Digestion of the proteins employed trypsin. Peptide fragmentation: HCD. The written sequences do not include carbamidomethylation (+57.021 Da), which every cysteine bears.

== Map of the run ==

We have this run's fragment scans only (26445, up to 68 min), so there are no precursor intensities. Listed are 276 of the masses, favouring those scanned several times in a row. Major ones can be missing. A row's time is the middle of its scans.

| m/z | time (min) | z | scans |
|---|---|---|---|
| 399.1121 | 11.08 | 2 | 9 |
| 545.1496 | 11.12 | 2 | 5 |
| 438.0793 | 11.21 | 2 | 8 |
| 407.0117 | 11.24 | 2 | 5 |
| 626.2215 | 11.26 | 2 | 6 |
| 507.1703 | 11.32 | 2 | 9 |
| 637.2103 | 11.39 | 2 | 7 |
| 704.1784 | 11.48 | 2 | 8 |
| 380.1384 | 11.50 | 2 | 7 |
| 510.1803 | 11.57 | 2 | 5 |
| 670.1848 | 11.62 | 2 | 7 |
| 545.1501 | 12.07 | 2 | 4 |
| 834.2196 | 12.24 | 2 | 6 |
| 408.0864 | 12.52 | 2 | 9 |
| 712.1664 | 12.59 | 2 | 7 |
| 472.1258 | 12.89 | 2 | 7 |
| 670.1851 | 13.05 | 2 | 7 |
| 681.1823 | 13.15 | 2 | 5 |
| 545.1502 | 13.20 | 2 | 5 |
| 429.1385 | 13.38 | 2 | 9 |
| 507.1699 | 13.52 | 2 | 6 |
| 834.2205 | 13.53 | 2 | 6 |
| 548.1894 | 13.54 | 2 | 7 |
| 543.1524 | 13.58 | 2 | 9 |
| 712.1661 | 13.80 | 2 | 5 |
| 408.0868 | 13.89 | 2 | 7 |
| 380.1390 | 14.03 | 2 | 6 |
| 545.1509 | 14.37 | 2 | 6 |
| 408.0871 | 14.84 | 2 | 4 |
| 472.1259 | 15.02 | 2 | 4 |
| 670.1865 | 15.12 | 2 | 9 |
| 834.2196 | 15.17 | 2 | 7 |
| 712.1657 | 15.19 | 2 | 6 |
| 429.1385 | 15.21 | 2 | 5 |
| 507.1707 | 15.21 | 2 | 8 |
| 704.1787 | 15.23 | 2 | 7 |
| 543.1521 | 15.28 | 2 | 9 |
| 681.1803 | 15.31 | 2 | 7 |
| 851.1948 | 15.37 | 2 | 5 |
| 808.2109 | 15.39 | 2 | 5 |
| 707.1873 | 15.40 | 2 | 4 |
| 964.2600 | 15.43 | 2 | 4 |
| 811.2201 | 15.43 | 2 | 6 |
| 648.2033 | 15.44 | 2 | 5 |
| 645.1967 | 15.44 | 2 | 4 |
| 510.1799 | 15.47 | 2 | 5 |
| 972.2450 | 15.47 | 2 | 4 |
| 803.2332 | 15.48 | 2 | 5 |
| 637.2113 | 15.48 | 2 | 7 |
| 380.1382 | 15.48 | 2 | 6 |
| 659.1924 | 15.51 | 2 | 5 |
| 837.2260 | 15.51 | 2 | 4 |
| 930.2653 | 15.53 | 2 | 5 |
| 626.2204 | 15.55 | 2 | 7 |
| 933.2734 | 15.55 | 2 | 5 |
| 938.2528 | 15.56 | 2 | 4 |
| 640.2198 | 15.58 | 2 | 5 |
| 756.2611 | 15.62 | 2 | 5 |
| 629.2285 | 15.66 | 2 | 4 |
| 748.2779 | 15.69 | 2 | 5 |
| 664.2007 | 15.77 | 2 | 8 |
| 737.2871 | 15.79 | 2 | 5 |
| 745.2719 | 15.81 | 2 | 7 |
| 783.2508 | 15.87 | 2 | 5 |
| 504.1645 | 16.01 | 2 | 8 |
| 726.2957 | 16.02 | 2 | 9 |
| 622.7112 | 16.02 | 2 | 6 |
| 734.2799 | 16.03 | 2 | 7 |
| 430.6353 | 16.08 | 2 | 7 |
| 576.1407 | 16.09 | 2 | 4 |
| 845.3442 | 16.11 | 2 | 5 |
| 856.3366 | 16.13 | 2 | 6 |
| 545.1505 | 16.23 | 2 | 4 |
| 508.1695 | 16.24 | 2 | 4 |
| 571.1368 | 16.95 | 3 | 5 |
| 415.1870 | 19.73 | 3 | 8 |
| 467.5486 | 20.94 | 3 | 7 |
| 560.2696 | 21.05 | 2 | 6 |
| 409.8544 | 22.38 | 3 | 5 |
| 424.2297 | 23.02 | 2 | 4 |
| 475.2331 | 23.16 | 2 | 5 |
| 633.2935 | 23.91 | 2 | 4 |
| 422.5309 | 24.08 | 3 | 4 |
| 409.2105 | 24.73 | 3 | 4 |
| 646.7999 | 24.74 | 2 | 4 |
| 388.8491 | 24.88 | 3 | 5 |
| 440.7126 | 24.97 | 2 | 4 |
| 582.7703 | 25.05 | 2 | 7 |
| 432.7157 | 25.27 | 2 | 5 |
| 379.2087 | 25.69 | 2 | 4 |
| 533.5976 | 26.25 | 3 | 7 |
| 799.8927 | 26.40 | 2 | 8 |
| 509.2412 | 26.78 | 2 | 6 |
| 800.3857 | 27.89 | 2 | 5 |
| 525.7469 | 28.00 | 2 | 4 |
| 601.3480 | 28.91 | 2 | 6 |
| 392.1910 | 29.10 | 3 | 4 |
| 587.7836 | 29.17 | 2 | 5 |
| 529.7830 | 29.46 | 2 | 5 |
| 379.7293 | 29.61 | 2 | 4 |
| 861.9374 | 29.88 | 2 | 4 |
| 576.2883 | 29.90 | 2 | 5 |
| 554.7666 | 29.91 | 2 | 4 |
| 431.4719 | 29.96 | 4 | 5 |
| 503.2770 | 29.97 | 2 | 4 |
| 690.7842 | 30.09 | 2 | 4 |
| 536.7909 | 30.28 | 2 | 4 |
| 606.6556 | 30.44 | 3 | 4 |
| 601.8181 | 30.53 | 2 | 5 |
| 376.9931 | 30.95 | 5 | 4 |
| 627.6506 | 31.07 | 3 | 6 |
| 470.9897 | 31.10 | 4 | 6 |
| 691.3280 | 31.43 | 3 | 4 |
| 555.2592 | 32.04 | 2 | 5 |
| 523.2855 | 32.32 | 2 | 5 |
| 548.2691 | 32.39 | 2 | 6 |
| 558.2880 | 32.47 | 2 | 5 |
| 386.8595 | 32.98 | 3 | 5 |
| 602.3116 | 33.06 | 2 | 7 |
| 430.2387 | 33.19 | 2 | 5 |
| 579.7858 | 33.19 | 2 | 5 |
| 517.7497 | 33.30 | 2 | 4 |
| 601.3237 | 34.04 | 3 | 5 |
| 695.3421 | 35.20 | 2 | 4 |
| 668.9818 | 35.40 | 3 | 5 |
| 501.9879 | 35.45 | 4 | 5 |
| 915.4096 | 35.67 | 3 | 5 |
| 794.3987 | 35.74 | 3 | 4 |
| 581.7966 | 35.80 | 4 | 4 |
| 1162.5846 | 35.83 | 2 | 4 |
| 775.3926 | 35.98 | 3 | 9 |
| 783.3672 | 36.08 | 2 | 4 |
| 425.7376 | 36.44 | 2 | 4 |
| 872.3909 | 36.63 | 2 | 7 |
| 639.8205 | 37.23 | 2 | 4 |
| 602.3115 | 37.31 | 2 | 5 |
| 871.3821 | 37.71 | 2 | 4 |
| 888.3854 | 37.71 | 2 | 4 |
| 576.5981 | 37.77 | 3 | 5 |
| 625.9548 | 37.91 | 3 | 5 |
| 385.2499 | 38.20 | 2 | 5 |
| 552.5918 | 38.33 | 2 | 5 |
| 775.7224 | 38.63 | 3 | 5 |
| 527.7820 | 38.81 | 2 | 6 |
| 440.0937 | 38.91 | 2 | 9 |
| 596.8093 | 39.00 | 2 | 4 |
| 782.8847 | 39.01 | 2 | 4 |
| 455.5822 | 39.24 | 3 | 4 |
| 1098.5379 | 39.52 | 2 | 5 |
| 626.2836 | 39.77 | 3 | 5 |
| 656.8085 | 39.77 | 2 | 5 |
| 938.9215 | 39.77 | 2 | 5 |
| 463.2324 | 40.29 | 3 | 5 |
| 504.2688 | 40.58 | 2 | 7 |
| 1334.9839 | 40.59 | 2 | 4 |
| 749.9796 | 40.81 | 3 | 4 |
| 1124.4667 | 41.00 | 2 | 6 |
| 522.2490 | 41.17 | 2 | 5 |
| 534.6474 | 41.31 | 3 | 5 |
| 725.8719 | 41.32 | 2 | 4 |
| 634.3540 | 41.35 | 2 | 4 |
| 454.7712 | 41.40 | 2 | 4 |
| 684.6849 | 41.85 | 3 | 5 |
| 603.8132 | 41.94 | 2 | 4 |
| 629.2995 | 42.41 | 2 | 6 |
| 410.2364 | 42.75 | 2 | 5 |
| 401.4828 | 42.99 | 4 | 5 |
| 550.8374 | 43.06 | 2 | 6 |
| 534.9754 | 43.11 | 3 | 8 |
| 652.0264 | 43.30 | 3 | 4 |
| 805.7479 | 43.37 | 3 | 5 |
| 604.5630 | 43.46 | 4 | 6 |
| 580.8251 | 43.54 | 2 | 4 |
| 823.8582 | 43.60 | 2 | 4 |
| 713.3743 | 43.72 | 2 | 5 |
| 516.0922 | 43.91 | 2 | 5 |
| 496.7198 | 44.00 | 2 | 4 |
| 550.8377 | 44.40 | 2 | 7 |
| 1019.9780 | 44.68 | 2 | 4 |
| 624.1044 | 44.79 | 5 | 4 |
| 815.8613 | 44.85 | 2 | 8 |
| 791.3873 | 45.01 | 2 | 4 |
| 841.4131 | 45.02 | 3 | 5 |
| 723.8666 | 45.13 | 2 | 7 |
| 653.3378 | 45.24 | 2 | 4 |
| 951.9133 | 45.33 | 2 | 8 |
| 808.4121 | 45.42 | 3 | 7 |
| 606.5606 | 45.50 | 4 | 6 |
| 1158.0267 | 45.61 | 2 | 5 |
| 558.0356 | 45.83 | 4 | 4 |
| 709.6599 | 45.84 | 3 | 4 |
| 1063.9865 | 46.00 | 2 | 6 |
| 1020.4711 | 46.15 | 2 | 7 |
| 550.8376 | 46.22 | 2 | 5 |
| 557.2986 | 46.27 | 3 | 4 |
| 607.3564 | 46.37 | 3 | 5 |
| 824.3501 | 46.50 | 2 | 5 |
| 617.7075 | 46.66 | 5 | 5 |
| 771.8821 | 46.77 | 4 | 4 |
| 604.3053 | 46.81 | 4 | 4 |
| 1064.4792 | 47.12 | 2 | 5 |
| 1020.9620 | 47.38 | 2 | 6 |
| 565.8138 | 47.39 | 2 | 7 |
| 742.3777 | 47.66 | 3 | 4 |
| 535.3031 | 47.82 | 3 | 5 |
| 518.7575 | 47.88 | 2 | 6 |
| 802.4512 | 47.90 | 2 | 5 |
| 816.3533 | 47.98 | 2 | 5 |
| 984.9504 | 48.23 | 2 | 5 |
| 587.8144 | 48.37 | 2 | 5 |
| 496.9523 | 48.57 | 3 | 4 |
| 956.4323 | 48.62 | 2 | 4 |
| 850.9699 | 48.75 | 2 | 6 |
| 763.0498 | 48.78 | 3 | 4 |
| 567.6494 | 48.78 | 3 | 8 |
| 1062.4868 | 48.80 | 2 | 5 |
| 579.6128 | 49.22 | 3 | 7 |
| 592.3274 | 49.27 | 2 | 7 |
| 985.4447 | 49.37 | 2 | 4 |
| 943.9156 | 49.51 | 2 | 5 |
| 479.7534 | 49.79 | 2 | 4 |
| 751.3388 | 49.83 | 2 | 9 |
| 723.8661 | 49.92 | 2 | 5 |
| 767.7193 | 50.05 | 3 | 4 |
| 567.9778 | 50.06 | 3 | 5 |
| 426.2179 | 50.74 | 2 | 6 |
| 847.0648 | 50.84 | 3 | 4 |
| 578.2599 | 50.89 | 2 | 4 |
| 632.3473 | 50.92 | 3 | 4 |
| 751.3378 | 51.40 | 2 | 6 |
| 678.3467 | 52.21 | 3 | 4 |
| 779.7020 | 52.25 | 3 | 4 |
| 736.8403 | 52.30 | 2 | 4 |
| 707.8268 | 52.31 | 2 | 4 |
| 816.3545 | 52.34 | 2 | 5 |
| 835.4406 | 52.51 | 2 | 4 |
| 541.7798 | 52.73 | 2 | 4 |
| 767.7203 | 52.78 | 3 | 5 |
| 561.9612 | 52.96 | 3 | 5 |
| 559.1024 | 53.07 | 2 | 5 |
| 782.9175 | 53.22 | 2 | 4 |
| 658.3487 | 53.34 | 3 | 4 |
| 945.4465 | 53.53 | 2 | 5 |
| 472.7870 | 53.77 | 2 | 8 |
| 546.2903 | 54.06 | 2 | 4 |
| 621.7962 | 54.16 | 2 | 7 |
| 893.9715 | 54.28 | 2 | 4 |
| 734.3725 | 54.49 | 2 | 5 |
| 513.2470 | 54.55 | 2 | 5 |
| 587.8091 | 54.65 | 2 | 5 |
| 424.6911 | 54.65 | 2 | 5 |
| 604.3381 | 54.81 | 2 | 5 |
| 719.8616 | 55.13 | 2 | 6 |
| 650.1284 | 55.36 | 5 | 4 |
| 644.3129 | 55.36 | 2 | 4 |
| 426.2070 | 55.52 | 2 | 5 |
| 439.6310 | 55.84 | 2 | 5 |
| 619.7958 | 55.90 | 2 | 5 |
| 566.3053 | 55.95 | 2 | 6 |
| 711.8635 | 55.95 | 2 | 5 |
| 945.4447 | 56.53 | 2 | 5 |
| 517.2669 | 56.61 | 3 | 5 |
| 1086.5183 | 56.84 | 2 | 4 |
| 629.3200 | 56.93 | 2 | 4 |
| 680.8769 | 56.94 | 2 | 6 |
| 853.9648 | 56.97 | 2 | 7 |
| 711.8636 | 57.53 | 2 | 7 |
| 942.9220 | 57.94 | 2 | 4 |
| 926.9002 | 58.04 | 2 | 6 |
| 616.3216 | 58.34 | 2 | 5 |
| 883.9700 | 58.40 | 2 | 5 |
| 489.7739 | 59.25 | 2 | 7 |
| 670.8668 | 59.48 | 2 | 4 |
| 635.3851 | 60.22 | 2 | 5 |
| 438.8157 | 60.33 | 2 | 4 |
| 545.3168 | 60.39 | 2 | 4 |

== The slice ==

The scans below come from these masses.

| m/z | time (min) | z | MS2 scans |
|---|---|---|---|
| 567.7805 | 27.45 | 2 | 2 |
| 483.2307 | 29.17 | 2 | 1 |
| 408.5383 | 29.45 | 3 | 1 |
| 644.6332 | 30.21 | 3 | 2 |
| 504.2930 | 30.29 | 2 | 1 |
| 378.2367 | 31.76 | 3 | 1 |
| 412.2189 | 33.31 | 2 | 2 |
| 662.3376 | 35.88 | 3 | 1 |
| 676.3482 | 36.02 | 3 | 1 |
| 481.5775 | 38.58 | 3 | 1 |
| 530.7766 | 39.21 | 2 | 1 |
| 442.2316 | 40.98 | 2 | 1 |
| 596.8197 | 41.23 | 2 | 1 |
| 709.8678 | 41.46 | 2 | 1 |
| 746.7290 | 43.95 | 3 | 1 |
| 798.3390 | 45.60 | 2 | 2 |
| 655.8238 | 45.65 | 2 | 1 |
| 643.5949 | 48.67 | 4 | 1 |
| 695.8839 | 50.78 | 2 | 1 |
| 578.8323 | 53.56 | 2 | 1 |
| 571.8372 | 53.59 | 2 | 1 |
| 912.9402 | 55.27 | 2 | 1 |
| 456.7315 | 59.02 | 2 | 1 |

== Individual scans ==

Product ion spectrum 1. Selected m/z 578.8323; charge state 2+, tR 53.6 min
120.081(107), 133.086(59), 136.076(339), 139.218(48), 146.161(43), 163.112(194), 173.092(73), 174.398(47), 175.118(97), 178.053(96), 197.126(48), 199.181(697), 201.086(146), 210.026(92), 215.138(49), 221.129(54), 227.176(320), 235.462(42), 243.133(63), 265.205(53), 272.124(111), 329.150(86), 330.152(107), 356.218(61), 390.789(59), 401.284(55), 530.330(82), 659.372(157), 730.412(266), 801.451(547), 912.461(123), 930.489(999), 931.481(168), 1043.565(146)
Candidate sequences:
* LLEAAEELLR (confidence 0.99)
What each peak is:
m/z 175.118: y1
m/z 401.284: y3
m/z 530.330: y4
m/z 659.372: y5
m/z 730.412: y6
m/z 801.451: y7
m/z 930.489: y8
m/z 1043.565: y9
m/z 227.176: b2
m/z 356.218: b3
m/z 199.181: a2
m/z 173.092: int. EA-CO
m/z 201.086: int. EA
m/z 215.138: int. LE-CO
m/z 243.133: int. LE
m/z 272.124: int. EAA

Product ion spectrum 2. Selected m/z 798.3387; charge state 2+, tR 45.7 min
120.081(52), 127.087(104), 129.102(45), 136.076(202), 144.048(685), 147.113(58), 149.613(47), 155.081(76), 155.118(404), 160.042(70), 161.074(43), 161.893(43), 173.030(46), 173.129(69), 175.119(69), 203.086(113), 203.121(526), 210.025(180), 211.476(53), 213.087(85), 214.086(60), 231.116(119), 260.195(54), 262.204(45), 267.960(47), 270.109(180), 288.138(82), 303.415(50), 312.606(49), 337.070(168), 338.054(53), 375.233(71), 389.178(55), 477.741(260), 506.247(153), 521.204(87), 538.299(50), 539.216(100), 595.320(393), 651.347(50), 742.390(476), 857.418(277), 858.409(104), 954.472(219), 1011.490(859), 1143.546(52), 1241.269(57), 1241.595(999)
Candidate sequences: unknown

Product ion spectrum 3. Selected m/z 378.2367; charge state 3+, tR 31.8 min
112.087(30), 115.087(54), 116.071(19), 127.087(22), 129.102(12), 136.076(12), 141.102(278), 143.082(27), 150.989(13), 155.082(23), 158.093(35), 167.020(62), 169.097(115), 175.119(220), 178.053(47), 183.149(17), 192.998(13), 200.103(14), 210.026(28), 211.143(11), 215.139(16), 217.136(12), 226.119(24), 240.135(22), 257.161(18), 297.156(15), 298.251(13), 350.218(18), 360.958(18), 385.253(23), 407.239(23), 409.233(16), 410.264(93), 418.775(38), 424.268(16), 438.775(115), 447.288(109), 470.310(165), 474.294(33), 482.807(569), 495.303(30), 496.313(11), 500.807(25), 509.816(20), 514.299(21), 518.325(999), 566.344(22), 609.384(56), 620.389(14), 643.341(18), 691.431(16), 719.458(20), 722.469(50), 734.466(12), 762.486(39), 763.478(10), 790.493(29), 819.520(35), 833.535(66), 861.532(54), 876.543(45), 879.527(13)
Candidate sequences:
* PAAGPLRPVVR (confidence 0.99)
What each peak is:
m/z 175.119: y1
m/z 470.310: y4
m/z 418.775: y7++
m/z 447.288: y8++
m/z 482.807: y9++
m/z 518.325: y10++
m/z 169.097: b2
m/z 240.135: b3
m/z 297.156: b4
m/z 158.093: y1-NH3
m/z 257.161: y2-NH3
m/z 609.384: y5-NH3
m/z 722.469: y6-NH3
m/z 819.520: y7-NH3
m/z 410.264: y7-NH3++
m/z 876.543: y8-NH3
m/z 438.775: y8-NH3++
m/z 474.294: y9-NH3++
m/z 509.816: y10-NH3++
m/z 141.102: a2
m/z 115.087: int. AA-CO
m/z 127.087: int. GP-CO
m/z 143.082: int. AA
m/z 155.082: int. GP
m/z 183.149: int. PL-CO
m/z 200.103: int. AAG
m/z 211.143: int. PL
m/z 226.119: int. AGP
m/z 424.268: int. GPLR
m/z 112.087: immonium R-NH3

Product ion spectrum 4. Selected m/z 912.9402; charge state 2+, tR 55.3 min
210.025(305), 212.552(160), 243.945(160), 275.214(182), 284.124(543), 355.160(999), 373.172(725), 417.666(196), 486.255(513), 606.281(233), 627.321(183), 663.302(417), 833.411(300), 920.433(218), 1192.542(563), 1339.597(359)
Candidate sequences:
* [+42.0106]-SATALFGNTSGLGGSSGGNK (confidence 0.90)
What each peak is:
m/z 606.281: y7
m/z 663.302: y8
m/z 833.411: y10
m/z 920.433: y11
m/z 1192.542: y14
m/z 1339.597: y15
m/z 373.172: b4
m/z 486.255: b5
m/z 284.124: b3-H2O
m/z 355.160: b4-H2O

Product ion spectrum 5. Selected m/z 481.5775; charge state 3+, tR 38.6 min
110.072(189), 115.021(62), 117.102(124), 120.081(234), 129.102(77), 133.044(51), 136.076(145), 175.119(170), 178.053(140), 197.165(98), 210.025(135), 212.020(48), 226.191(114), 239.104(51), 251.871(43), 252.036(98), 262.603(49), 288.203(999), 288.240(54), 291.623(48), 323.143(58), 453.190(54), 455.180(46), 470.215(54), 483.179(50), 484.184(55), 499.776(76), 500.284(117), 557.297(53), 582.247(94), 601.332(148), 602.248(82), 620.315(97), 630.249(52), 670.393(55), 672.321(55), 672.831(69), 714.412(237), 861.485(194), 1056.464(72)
Candidate sequences:
* VCANHFITPDIR (confidence 0.99)
What each peak is:
m/z 175.119: y1
m/z 288.203: y2
m/z 500.284: y4
m/z 601.332: y5
m/z 714.412: y6
m/z 861.485: y7
m/z 499.776: y8++
m/z 582.247: b5
m/z 291.623: b5++
m/z 470.215: int. ANHF
m/z 483.179: int. CANH
m/z 110.072: immonium H
m/z 120.081: immonium F
m/z 133.044: immonium C(cam)

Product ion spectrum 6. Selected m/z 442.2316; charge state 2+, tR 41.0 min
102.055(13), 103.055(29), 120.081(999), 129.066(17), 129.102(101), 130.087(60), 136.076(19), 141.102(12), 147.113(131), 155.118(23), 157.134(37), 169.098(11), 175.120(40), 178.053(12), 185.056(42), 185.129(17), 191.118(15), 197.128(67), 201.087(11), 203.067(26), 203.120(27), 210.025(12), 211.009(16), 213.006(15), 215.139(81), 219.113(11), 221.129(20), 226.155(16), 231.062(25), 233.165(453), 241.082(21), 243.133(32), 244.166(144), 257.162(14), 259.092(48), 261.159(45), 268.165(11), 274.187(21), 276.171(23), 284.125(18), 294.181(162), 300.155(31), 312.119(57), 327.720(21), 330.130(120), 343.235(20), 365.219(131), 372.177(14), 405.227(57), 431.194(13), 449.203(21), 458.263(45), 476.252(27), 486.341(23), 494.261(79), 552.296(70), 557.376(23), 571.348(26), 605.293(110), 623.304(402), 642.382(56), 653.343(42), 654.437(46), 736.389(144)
Candidate sequences:
* FIEEAFK (confidence 0.95)
What each peak is:
m/z 147.113: y1
m/z 294.181: y2
m/z 365.219: y3
m/z 494.261: y4
m/z 623.304: y5
m/z 736.389: y6
m/z 261.159: b2
m/z 129.102: y1-H2O
m/z 130.087: y1-NH3
m/z 276.171: y2-H2O
m/z 476.252: y4-H2O
m/z 605.293: y5-H2O
m/z 233.165: a2
m/z 191.118: int. AF-CO
m/z 201.087: int. EA
m/z 215.139: int. IE-CO
m/z 219.113: int. AF
m/z 241.082: int. EE-H2O
m/z 243.133: int. IE
m/z 259.092: int. EE
m/z 312.119: int. EEA-H2O
m/z 330.130: int. EEA
m/z 372.177: int. IEE
m/z 102.055: immonium E
m/z 120.081: immonium F

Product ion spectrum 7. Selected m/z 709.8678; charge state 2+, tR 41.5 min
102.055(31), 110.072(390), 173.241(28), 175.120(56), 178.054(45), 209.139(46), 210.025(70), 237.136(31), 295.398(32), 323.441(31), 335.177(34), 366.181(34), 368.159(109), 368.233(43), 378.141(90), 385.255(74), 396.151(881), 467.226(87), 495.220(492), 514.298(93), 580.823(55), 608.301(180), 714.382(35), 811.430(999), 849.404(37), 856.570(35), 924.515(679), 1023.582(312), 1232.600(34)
Candidate sequences:
* [+42.0106]-SEHVLPAEEPIR (confidence 0.99)
What each peak is:
m/z 175.120: y1
m/z 385.255: y3
m/z 514.298: y4
m/z 714.382: y6
m/z 811.430: y7
m/z 924.515: y8
m/z 1023.582: y9
m/z 580.823: y10++
m/z 396.151: b3
m/z 495.220: b4
m/z 608.301: b5
m/z 368.233: y3-NH3
m/z 378.141: b3-H2O
m/z 102.055: a1
m/z 368.159: a3
m/z 467.226: a4
m/z 209.139: int. HV-CO
m/z 237.136: int. HV
m/z 110.072: immonium H

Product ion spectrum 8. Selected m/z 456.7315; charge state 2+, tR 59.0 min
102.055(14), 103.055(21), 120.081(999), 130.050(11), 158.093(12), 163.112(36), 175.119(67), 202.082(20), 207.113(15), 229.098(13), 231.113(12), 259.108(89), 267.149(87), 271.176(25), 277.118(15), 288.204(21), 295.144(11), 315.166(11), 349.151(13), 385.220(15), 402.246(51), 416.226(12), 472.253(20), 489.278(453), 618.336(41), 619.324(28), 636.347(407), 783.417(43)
Candidate sequences:
* [+42.0106]-SFFSNLR (confidence 0.99)
What each peak is:
m/z 175.119: y1
m/z 288.204: y2
m/z 402.246: y3
m/z 489.278: y4
m/z 636.347: y5
m/z 783.417: y6
m/z 130.050: b1
m/z 277.118: b2
m/z 158.093: y1-NH3
m/z 271.176: y2-NH3
m/z 385.220: y3-NH3
m/z 472.253: y4-NH3
m/z 618.336: y5-H2O
m/z 619.324: y5-NH3
m/z 259.108: b2-H2O
m/z 102.055: a1
m/z 202.082: int. SN
m/z 267.149: int. FF-CO
m/z 295.144: int. FF
m/z 315.166: int. SNL
m/z 349.151: int. FSN
m/z 120.081: immonium F

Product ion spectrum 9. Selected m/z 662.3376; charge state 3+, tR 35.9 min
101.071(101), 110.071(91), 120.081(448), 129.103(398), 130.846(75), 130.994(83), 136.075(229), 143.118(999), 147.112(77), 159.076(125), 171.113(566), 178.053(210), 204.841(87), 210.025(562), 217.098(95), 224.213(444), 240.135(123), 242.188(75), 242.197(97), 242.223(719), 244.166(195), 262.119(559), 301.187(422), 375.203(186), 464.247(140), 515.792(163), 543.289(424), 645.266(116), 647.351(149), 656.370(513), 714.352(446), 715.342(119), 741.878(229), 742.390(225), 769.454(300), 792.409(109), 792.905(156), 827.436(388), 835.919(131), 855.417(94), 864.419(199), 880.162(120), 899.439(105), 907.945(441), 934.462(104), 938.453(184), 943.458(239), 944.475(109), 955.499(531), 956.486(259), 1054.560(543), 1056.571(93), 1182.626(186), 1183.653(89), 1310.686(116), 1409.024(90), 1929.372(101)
Candidate sequences:
* VASGSTGDQKVQISYYGPK (confidence 0.99)
What each peak is:
m/z 147.112: y1
m/z 244.166: y2
m/z 301.187: y3
m/z 464.247: y4
m/z 714.352: y6
m/z 827.436: y7
m/z 955.499: y8
m/z 1054.560: y9
m/z 1310.686: y11
m/z 741.878: y13++
m/z 792.409: y14++
m/z 835.919: y15++
m/z 864.419: y16++
m/z 907.945: y17++
m/z 943.458: y18++
m/z 171.113: b2
m/z 129.103: y1-H2O
m/z 938.453: y8-NH3
m/z 647.351: y11-NH3++
m/z 855.417: y16-H2O++
m/z 899.439: y17-NH3++
m/z 934.462: y18-H2O++
m/z 240.135: b3-H2O
m/z 143.118: a2
m/z 159.076: int. AS
m/z 101.071: immonium Q
m/z 136.075: immonium Y
m/z 792.905: y14++ 13C

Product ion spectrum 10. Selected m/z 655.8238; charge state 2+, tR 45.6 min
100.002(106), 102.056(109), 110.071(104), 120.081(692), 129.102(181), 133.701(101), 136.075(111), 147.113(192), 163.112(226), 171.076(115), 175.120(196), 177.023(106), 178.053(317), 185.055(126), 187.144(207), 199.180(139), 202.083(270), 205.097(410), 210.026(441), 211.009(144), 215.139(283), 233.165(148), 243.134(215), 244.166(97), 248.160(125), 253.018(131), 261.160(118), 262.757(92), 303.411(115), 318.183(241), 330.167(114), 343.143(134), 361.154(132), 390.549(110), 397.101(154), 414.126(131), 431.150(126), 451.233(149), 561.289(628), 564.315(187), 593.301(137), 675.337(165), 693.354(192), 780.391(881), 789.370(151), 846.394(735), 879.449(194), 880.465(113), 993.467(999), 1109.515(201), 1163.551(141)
Candidate sequences:
* FGIFGNNPSETK (confidence 0.99)
What each peak is:
m/z 147.113: y1
m/z 248.160: y2
m/z 561.289: y5
m/z 675.337: y6
m/z 789.370: y7
m/z 846.394: y8
m/z 993.467: y9
m/z 1163.551: y11
m/z 205.097: b2
m/z 318.183: b3
m/z 129.102: y1-H2O
m/z 102.056: immonium E
m/z 120.081: immonium F

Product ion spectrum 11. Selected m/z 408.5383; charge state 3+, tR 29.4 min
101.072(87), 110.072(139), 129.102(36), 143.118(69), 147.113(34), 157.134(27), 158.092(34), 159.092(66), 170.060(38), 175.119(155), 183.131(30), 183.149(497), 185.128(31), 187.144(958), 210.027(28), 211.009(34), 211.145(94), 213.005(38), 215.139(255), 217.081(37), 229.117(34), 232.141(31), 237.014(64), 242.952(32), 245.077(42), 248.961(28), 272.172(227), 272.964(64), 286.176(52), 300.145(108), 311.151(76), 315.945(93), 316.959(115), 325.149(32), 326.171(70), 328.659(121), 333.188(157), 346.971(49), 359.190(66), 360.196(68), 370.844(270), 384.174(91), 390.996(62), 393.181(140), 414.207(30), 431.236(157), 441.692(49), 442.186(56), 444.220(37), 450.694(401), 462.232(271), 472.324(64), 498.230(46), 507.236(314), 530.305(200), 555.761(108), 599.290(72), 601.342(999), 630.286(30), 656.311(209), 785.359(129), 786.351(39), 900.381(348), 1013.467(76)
Candidate sequences:
* LPIDEGHETGR (confidence 0.99)
What each peak is:
m/z 175.119: y1
m/z 232.141: y2
m/z 333.188: y3
m/z 462.232: y4
m/z 599.290: y5
m/z 300.145: y5++
m/z 656.311: y6
m/z 328.659: y6++
m/z 785.359: y7
m/z 393.181: y7++
m/z 900.381: y8
m/z 450.694: y8++
m/z 1013.467: y9
m/z 507.236: y9++
m/z 555.761: y10++
m/z 370.844: y10+++
m/z 211.145: b2
m/z 158.092: y1-NH3
m/z 444.220: y4-H2O
m/z 384.174: y7-H2O++
m/z 441.692: y8-H2O++
m/z 442.186: y8-NH3++
m/z 498.230: y9-H2O++
m/z 183.149: a2
m/z 217.081: int. DE-CO
m/z 229.117: int. ID
m/z 245.077: int. DE
m/z 326.171: int. PID
m/z 110.072: immonium H

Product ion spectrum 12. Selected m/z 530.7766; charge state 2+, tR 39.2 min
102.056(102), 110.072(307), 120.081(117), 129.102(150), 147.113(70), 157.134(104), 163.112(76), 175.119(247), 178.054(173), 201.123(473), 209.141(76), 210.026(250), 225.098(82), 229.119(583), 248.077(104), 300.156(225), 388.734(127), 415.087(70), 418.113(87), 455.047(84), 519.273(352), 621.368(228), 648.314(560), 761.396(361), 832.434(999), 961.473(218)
Candidate sequences:
* VEALEACLR (confidence 0.99)
What each peak is:
m/z 175.119: y1
m/z 519.273: y4
m/z 648.314: y5
m/z 761.396: y6
m/z 832.434: y7
m/z 961.473: y8
m/z 229.119: b2
m/z 300.156: b3
m/z 201.123: a2
m/z 102.056: immonium E

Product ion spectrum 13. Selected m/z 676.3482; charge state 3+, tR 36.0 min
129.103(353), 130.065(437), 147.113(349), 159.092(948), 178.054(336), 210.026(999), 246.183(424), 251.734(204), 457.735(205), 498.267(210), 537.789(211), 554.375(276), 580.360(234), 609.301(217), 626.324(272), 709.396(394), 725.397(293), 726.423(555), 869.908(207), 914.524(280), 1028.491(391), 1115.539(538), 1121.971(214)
Candidate sequences:
* RLIGREWSDSTVQHDVK isolated at M+1 (confidence 0.60)
* RLIGREWSDSTVQ[+0.9840]HDVK (confidence 0.25)
What each peak is for the first candidate:
m/z 147.113: y1
m/z 246.183: y2
m/z 498.267: y4
m/z 626.324: y5
m/z 725.397: y6
m/z 1028.491: y9
m/z 1115.539: y10
m/z 129.103: y1-H2O
m/z 609.301: y5-NH3
m/z 159.092: immonium W

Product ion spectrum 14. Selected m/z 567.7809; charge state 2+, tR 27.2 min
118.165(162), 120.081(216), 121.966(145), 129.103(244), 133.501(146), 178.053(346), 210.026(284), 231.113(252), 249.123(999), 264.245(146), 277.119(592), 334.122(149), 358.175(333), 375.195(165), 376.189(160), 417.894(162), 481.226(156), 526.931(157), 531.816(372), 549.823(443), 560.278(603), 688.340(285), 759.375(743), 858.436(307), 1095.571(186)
Candidate sequences:
* EFVAQGQNNK (confidence 0.99)
What each peak is:
m/z 375.195: y3
m/z 560.278: y5
m/z 688.340: y6
m/z 759.375: y7
m/z 858.436: y8
m/z 277.119: b2
m/z 376.189: b3
m/z 129.103: y1-H2O
m/z 358.175: b3-H2O
m/z 249.123: a2
m/z 120.081: immonium F

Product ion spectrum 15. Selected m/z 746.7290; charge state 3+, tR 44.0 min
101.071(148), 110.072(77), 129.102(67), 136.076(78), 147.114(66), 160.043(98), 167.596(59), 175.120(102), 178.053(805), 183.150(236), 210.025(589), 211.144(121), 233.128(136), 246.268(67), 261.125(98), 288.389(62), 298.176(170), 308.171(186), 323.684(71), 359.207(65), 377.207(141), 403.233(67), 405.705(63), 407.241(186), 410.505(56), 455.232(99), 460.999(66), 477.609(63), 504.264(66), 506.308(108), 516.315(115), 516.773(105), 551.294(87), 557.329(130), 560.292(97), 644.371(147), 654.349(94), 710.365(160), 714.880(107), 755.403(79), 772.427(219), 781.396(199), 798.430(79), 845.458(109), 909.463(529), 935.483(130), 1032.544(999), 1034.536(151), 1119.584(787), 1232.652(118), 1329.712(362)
Candidate sequences:
* LGHVVM[+15.9949]GAQPLSPYQQLVER (confidence 0.99)
What each peak is:
m/z 175.120: y1
m/z 403.233: y3
m/z 516.315: y4
m/z 644.371: y5
m/z 772.427: y6
m/z 935.483: y7
m/z 1032.544: y8
m/z 516.773: y8++
m/z 1232.652: y10
m/z 1329.712: y11
m/z 1034.536: y18++
m/z 308.171: b3
m/z 407.241: b4
m/z 506.308: b5
m/z 710.365: b7
m/z 781.396: b8
m/z 909.463: b9
m/z 455.232: b9++
m/z 1119.584: b11
m/z 560.292: b11++
m/z 755.403: y6-NH3
m/z 845.458: b9-CH4SO
m/z 551.294: b11-H2O++
m/z 183.150: int. PL-CO
m/z 211.144: int. PL
m/z 233.128: int. PY-CO
m/z 261.125: int. PY
m/z 298.176: int. PLS
m/z 101.071: immonium Q
m/z 110.072: immonium H
m/z 136.076: immonium Y

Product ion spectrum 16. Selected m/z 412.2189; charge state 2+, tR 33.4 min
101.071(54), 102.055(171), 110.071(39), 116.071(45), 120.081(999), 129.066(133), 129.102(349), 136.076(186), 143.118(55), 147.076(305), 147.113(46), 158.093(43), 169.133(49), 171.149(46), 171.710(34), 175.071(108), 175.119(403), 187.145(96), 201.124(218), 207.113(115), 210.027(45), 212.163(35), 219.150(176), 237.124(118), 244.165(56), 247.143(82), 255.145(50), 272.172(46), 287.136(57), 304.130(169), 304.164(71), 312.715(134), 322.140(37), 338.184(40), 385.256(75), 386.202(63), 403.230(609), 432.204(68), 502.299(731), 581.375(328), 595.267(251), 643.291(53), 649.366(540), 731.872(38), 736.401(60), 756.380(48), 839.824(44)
Candidate sequences:
* SSFVVER (confidence 0.99)
What each peak is:
m/z 175.119: y1
m/z 304.164: y2
m/z 403.230: y3
m/z 502.299: y4
m/z 649.366: y5
m/z 736.401: y6
m/z 175.071: b2
m/z 322.140: b3
m/z 158.093: y1-NH3
m/z 287.136: y2-NH3
m/z 386.202: y3-NH3
m/z 304.130: b3-H2O
m/z 147.076: a2
m/z 219.150: int. FV-CO
m/z 247.143: int. FV
m/z 102.055: immonium E
m/z 120.081: immonium F

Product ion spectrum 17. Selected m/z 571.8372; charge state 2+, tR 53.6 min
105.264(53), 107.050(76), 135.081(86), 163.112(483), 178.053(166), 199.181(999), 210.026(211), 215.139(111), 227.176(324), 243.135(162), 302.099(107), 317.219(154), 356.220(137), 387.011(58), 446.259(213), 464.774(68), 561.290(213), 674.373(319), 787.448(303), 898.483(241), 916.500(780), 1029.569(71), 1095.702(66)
Candidate sequences:
* LIELLDEGLK (confidence 0.99)
What each peak is:
m/z 317.219: y3
m/z 446.259: y4
m/z 561.290: y5
m/z 674.373: y6
m/z 787.448: y7
m/z 916.500: y8
m/z 1029.569: y9
m/z 227.176: b2
m/z 356.220: b3
m/z 898.483: y8-H2O
m/z 199.181: a2
m/z 215.139: int. IE-CO
m/z 243.135: int. IE
m/z 302.099: int. DEG

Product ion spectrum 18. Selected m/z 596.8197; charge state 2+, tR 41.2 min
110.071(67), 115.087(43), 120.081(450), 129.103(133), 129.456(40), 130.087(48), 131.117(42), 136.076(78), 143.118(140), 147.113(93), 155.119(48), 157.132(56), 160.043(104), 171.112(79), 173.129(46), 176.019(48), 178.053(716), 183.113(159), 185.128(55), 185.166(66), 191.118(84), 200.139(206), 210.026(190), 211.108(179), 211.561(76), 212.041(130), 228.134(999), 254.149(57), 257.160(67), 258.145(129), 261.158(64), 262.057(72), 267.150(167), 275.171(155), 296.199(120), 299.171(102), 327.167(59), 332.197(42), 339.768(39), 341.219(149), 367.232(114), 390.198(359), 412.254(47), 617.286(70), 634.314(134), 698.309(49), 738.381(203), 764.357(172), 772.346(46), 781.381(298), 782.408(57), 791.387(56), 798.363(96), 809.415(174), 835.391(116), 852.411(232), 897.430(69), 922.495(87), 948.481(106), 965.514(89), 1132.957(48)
Candidate sequences:
* LNLAFSR[+0.9840]DQK (confidence 0.90)
What each peak is:
m/z 147.113: y1
m/z 275.171: y2
m/z 390.198: y3
m/z 634.314: y5
m/z 781.381: y6
m/z 852.411: y7
m/z 965.514: y8
m/z 228.134: b2
m/z 341.219: b3
m/z 412.254: b4
m/z 129.103: y1-H2O
m/z 130.087: y1-NH3
m/z 257.160: y2-H2O
m/z 258.145: y2-NH3
m/z 617.286: y5-NH3
m/z 764.357: y6-NH3
m/z 835.391: y7-NH3
m/z 948.481: y8-NH3
m/z 211.108: b2-NH3
m/z 200.139: a2
m/z 157.132: int. LA-CO
m/z 185.128: int. LA
m/z 299.171: int. NLA
m/z 332.197: int. LAF
m/z 120.081: immonium F

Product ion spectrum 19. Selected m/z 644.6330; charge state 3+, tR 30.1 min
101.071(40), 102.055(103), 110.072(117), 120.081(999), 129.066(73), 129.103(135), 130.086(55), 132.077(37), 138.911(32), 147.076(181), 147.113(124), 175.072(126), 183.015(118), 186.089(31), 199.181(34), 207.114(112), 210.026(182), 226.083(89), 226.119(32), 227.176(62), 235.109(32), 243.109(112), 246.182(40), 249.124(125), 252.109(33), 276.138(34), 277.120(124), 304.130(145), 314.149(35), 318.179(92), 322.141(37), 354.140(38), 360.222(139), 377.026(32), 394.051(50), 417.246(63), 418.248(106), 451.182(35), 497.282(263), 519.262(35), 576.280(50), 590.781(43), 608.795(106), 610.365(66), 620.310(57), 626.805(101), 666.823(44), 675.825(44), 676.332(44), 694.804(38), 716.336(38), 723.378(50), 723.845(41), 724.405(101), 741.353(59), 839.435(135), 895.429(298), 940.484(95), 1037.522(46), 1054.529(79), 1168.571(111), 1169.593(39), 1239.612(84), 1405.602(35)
Candidate sequences:
* SSFENQANNTDNIHNVK (confidence 0.99)
What each peak is:
m/z 147.113: y1
m/z 246.182: y2
m/z 360.222: y3
m/z 497.282: y4
m/z 610.365: y5
m/z 724.405: y6
m/z 839.435: y7
m/z 940.484: y8
m/z 1054.529: y9
m/z 1168.571: y10
m/z 1239.612: y11
m/z 620.310: y11++
m/z 741.353: y13++
m/z 175.072: b2
m/z 322.141: b3
m/z 451.182: b4
m/z 129.103: y1-H2O
m/z 130.086: y1-NH3
m/z 1037.522: y9-NH3
m/z 519.262: y9-NH3++
m/z 576.280: y10-NH3++
m/z 675.825: y12-NH3++
m/z 304.130: b3-H2O
m/z 147.076: a2
m/z 186.089: int. AN
m/z 207.114: int. SF-CO
m/z 235.109: int. SF
m/z 243.109: int. NQ
m/z 249.124: int. FE-CO
m/z 252.109: int. HN
m/z 277.120: int. FE
m/z 101.071: immonium Q
m/z 102.055: immonium E
m/z 110.072: immonium H
m/z 120.081: immonium F
m/z 676.332: y12-NH3++ 13C

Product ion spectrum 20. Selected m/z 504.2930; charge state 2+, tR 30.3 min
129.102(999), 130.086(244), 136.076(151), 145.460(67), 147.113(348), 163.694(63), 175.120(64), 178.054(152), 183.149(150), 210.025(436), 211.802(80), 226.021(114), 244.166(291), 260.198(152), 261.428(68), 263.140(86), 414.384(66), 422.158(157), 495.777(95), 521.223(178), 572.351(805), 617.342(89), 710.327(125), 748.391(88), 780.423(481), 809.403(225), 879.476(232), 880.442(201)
Candidate sequences:
* KVYEEVIK (confidence 0.99)
What each peak is:
m/z 147.113: y1
m/z 260.198: y2
m/z 617.342: y5
m/z 780.423: y6
m/z 879.476: y7
m/z 748.391: b6
m/z 129.102: y1-H2O
m/z 130.086: y1-NH3
m/z 495.777: precursor-NH3++
m/z 422.158: int. YEE
m/z 521.223: int. VYEE
m/z 136.076: immonium Y

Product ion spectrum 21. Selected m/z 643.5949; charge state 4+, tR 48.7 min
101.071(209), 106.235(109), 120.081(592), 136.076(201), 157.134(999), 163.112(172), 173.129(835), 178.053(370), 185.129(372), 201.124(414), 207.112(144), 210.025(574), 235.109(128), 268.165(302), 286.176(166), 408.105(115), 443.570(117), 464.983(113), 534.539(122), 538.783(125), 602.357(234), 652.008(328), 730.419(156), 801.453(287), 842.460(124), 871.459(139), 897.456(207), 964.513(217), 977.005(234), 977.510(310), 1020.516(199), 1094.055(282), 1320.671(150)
Candidate sequences:
* AITVFSPDGHLLQVEYAQEAVRK (confidence 0.99)
What each peak is:
m/z 602.357: y5
m/z 730.419: y6
m/z 801.453: y7
m/z 964.513: y8
m/z 1320.671: y11
m/z 842.460: y14++
m/z 977.005: y17++
m/z 1020.516: y18++
m/z 1094.055: y19++
m/z 185.129: b2
m/z 286.176: b3
m/z 268.165: b3-H2O
m/z 157.134: a2
m/z 173.129: int. TV-CO
m/z 201.124: int. TV
m/z 101.071: immonium Q
m/z 120.081: immonium F
m/z 136.076: immonium Y
m/z 977.510: y17++ 13C

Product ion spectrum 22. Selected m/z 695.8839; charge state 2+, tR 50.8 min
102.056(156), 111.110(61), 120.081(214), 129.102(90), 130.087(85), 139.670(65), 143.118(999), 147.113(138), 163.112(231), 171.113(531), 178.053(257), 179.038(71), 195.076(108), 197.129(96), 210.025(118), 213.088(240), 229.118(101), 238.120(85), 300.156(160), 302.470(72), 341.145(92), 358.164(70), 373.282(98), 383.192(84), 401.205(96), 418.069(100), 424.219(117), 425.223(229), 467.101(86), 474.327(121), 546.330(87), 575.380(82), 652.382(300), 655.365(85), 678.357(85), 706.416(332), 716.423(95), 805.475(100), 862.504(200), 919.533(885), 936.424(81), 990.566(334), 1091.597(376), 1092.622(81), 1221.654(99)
Candidate sequences:
* GIETAGGVMTTLIK (confidence 0.99)
What each peak is:
m/z 147.113: y1
m/z 373.282: y3
m/z 474.327: y4
m/z 575.380: y5
m/z 706.416: y6
m/z 805.475: y7
m/z 862.504: y8
m/z 919.533: y9
m/z 990.566: y10
m/z 1091.597: y11
m/z 171.113: b2
m/z 300.156: b3
m/z 401.205: b4
m/z 129.102: y1-H2O
m/z 130.087: y1-NH3
m/z 383.192: b4-H2O
m/z 143.118: a2
m/z 102.056: immonium E

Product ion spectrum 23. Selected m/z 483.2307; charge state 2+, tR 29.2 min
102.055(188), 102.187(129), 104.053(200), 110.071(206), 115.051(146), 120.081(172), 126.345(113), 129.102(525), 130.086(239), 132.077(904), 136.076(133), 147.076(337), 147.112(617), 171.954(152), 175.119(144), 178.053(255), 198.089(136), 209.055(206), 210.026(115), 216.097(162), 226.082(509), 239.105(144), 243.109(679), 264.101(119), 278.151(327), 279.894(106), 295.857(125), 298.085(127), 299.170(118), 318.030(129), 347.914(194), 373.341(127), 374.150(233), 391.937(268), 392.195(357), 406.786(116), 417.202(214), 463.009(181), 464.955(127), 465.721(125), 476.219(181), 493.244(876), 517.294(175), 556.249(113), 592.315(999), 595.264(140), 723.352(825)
Candidate sequences:
* NQMVTNMK (confidence 0.99)
What each peak is:
m/z 147.112: y1
m/z 278.151: y2
m/z 392.195: y3
m/z 493.244: y4
m/z 592.315: y5
m/z 723.352: y6
m/z 243.109: b2
m/z 374.150: b3
m/z 129.102: y1-H2O
m/z 130.086: y1-NH3
m/z 476.219: y4-NH3
m/z 417.202: y7-H2O++
m/z 226.082: b2-NH3
m/z 556.249: b5-H2O
m/z 198.089: int. TN-H2O
m/z 216.097: int. TN
m/z 104.053: immonium M

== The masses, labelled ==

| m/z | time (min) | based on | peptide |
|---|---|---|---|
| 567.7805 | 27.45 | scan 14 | EFVAQGQNNK |
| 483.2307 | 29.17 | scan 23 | NQMVTNMK |
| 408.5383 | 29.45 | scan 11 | LPIDEGHETGR |
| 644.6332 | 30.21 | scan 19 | SSFENQANNTDNIHNVK |
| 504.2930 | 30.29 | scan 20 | KVYEEVIK |
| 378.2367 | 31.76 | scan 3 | PAAGPLRPVVR |
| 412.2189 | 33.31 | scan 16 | SSFVVER |
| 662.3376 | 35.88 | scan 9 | VASGSTGDQKVQISYYGPK |
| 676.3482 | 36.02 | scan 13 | RLIGREWSDSTVQHDVK isolated at M+1 (uncertain) |
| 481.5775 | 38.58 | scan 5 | VCANHFITPDIR |
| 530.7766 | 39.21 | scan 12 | VEALEACLR |
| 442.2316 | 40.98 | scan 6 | FIEEAFK |
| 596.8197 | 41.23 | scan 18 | LNLAFSR[+0.9840]DQK |
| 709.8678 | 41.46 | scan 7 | [+42.0106]-SEHVLPAEEPIR |
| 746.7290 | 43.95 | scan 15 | LGHVVM[+15.9949]GAQPLSPYQQLVER |
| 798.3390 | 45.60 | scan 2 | unknown |
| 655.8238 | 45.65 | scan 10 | FGIFGNNPSETK |
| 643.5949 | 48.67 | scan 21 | AITVFSPDGHLLQVEYAQEAVRK |
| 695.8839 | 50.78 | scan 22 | GIETAGGVMTTLIK |
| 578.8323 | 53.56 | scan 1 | LLEAAEELLR |
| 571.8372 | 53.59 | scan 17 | LIELLDEGLK |
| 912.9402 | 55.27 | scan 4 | [+42.0106]-SATALFGNTSGLGGSSGGNK |
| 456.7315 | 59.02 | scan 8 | [+42.0106]-SFFSNLR |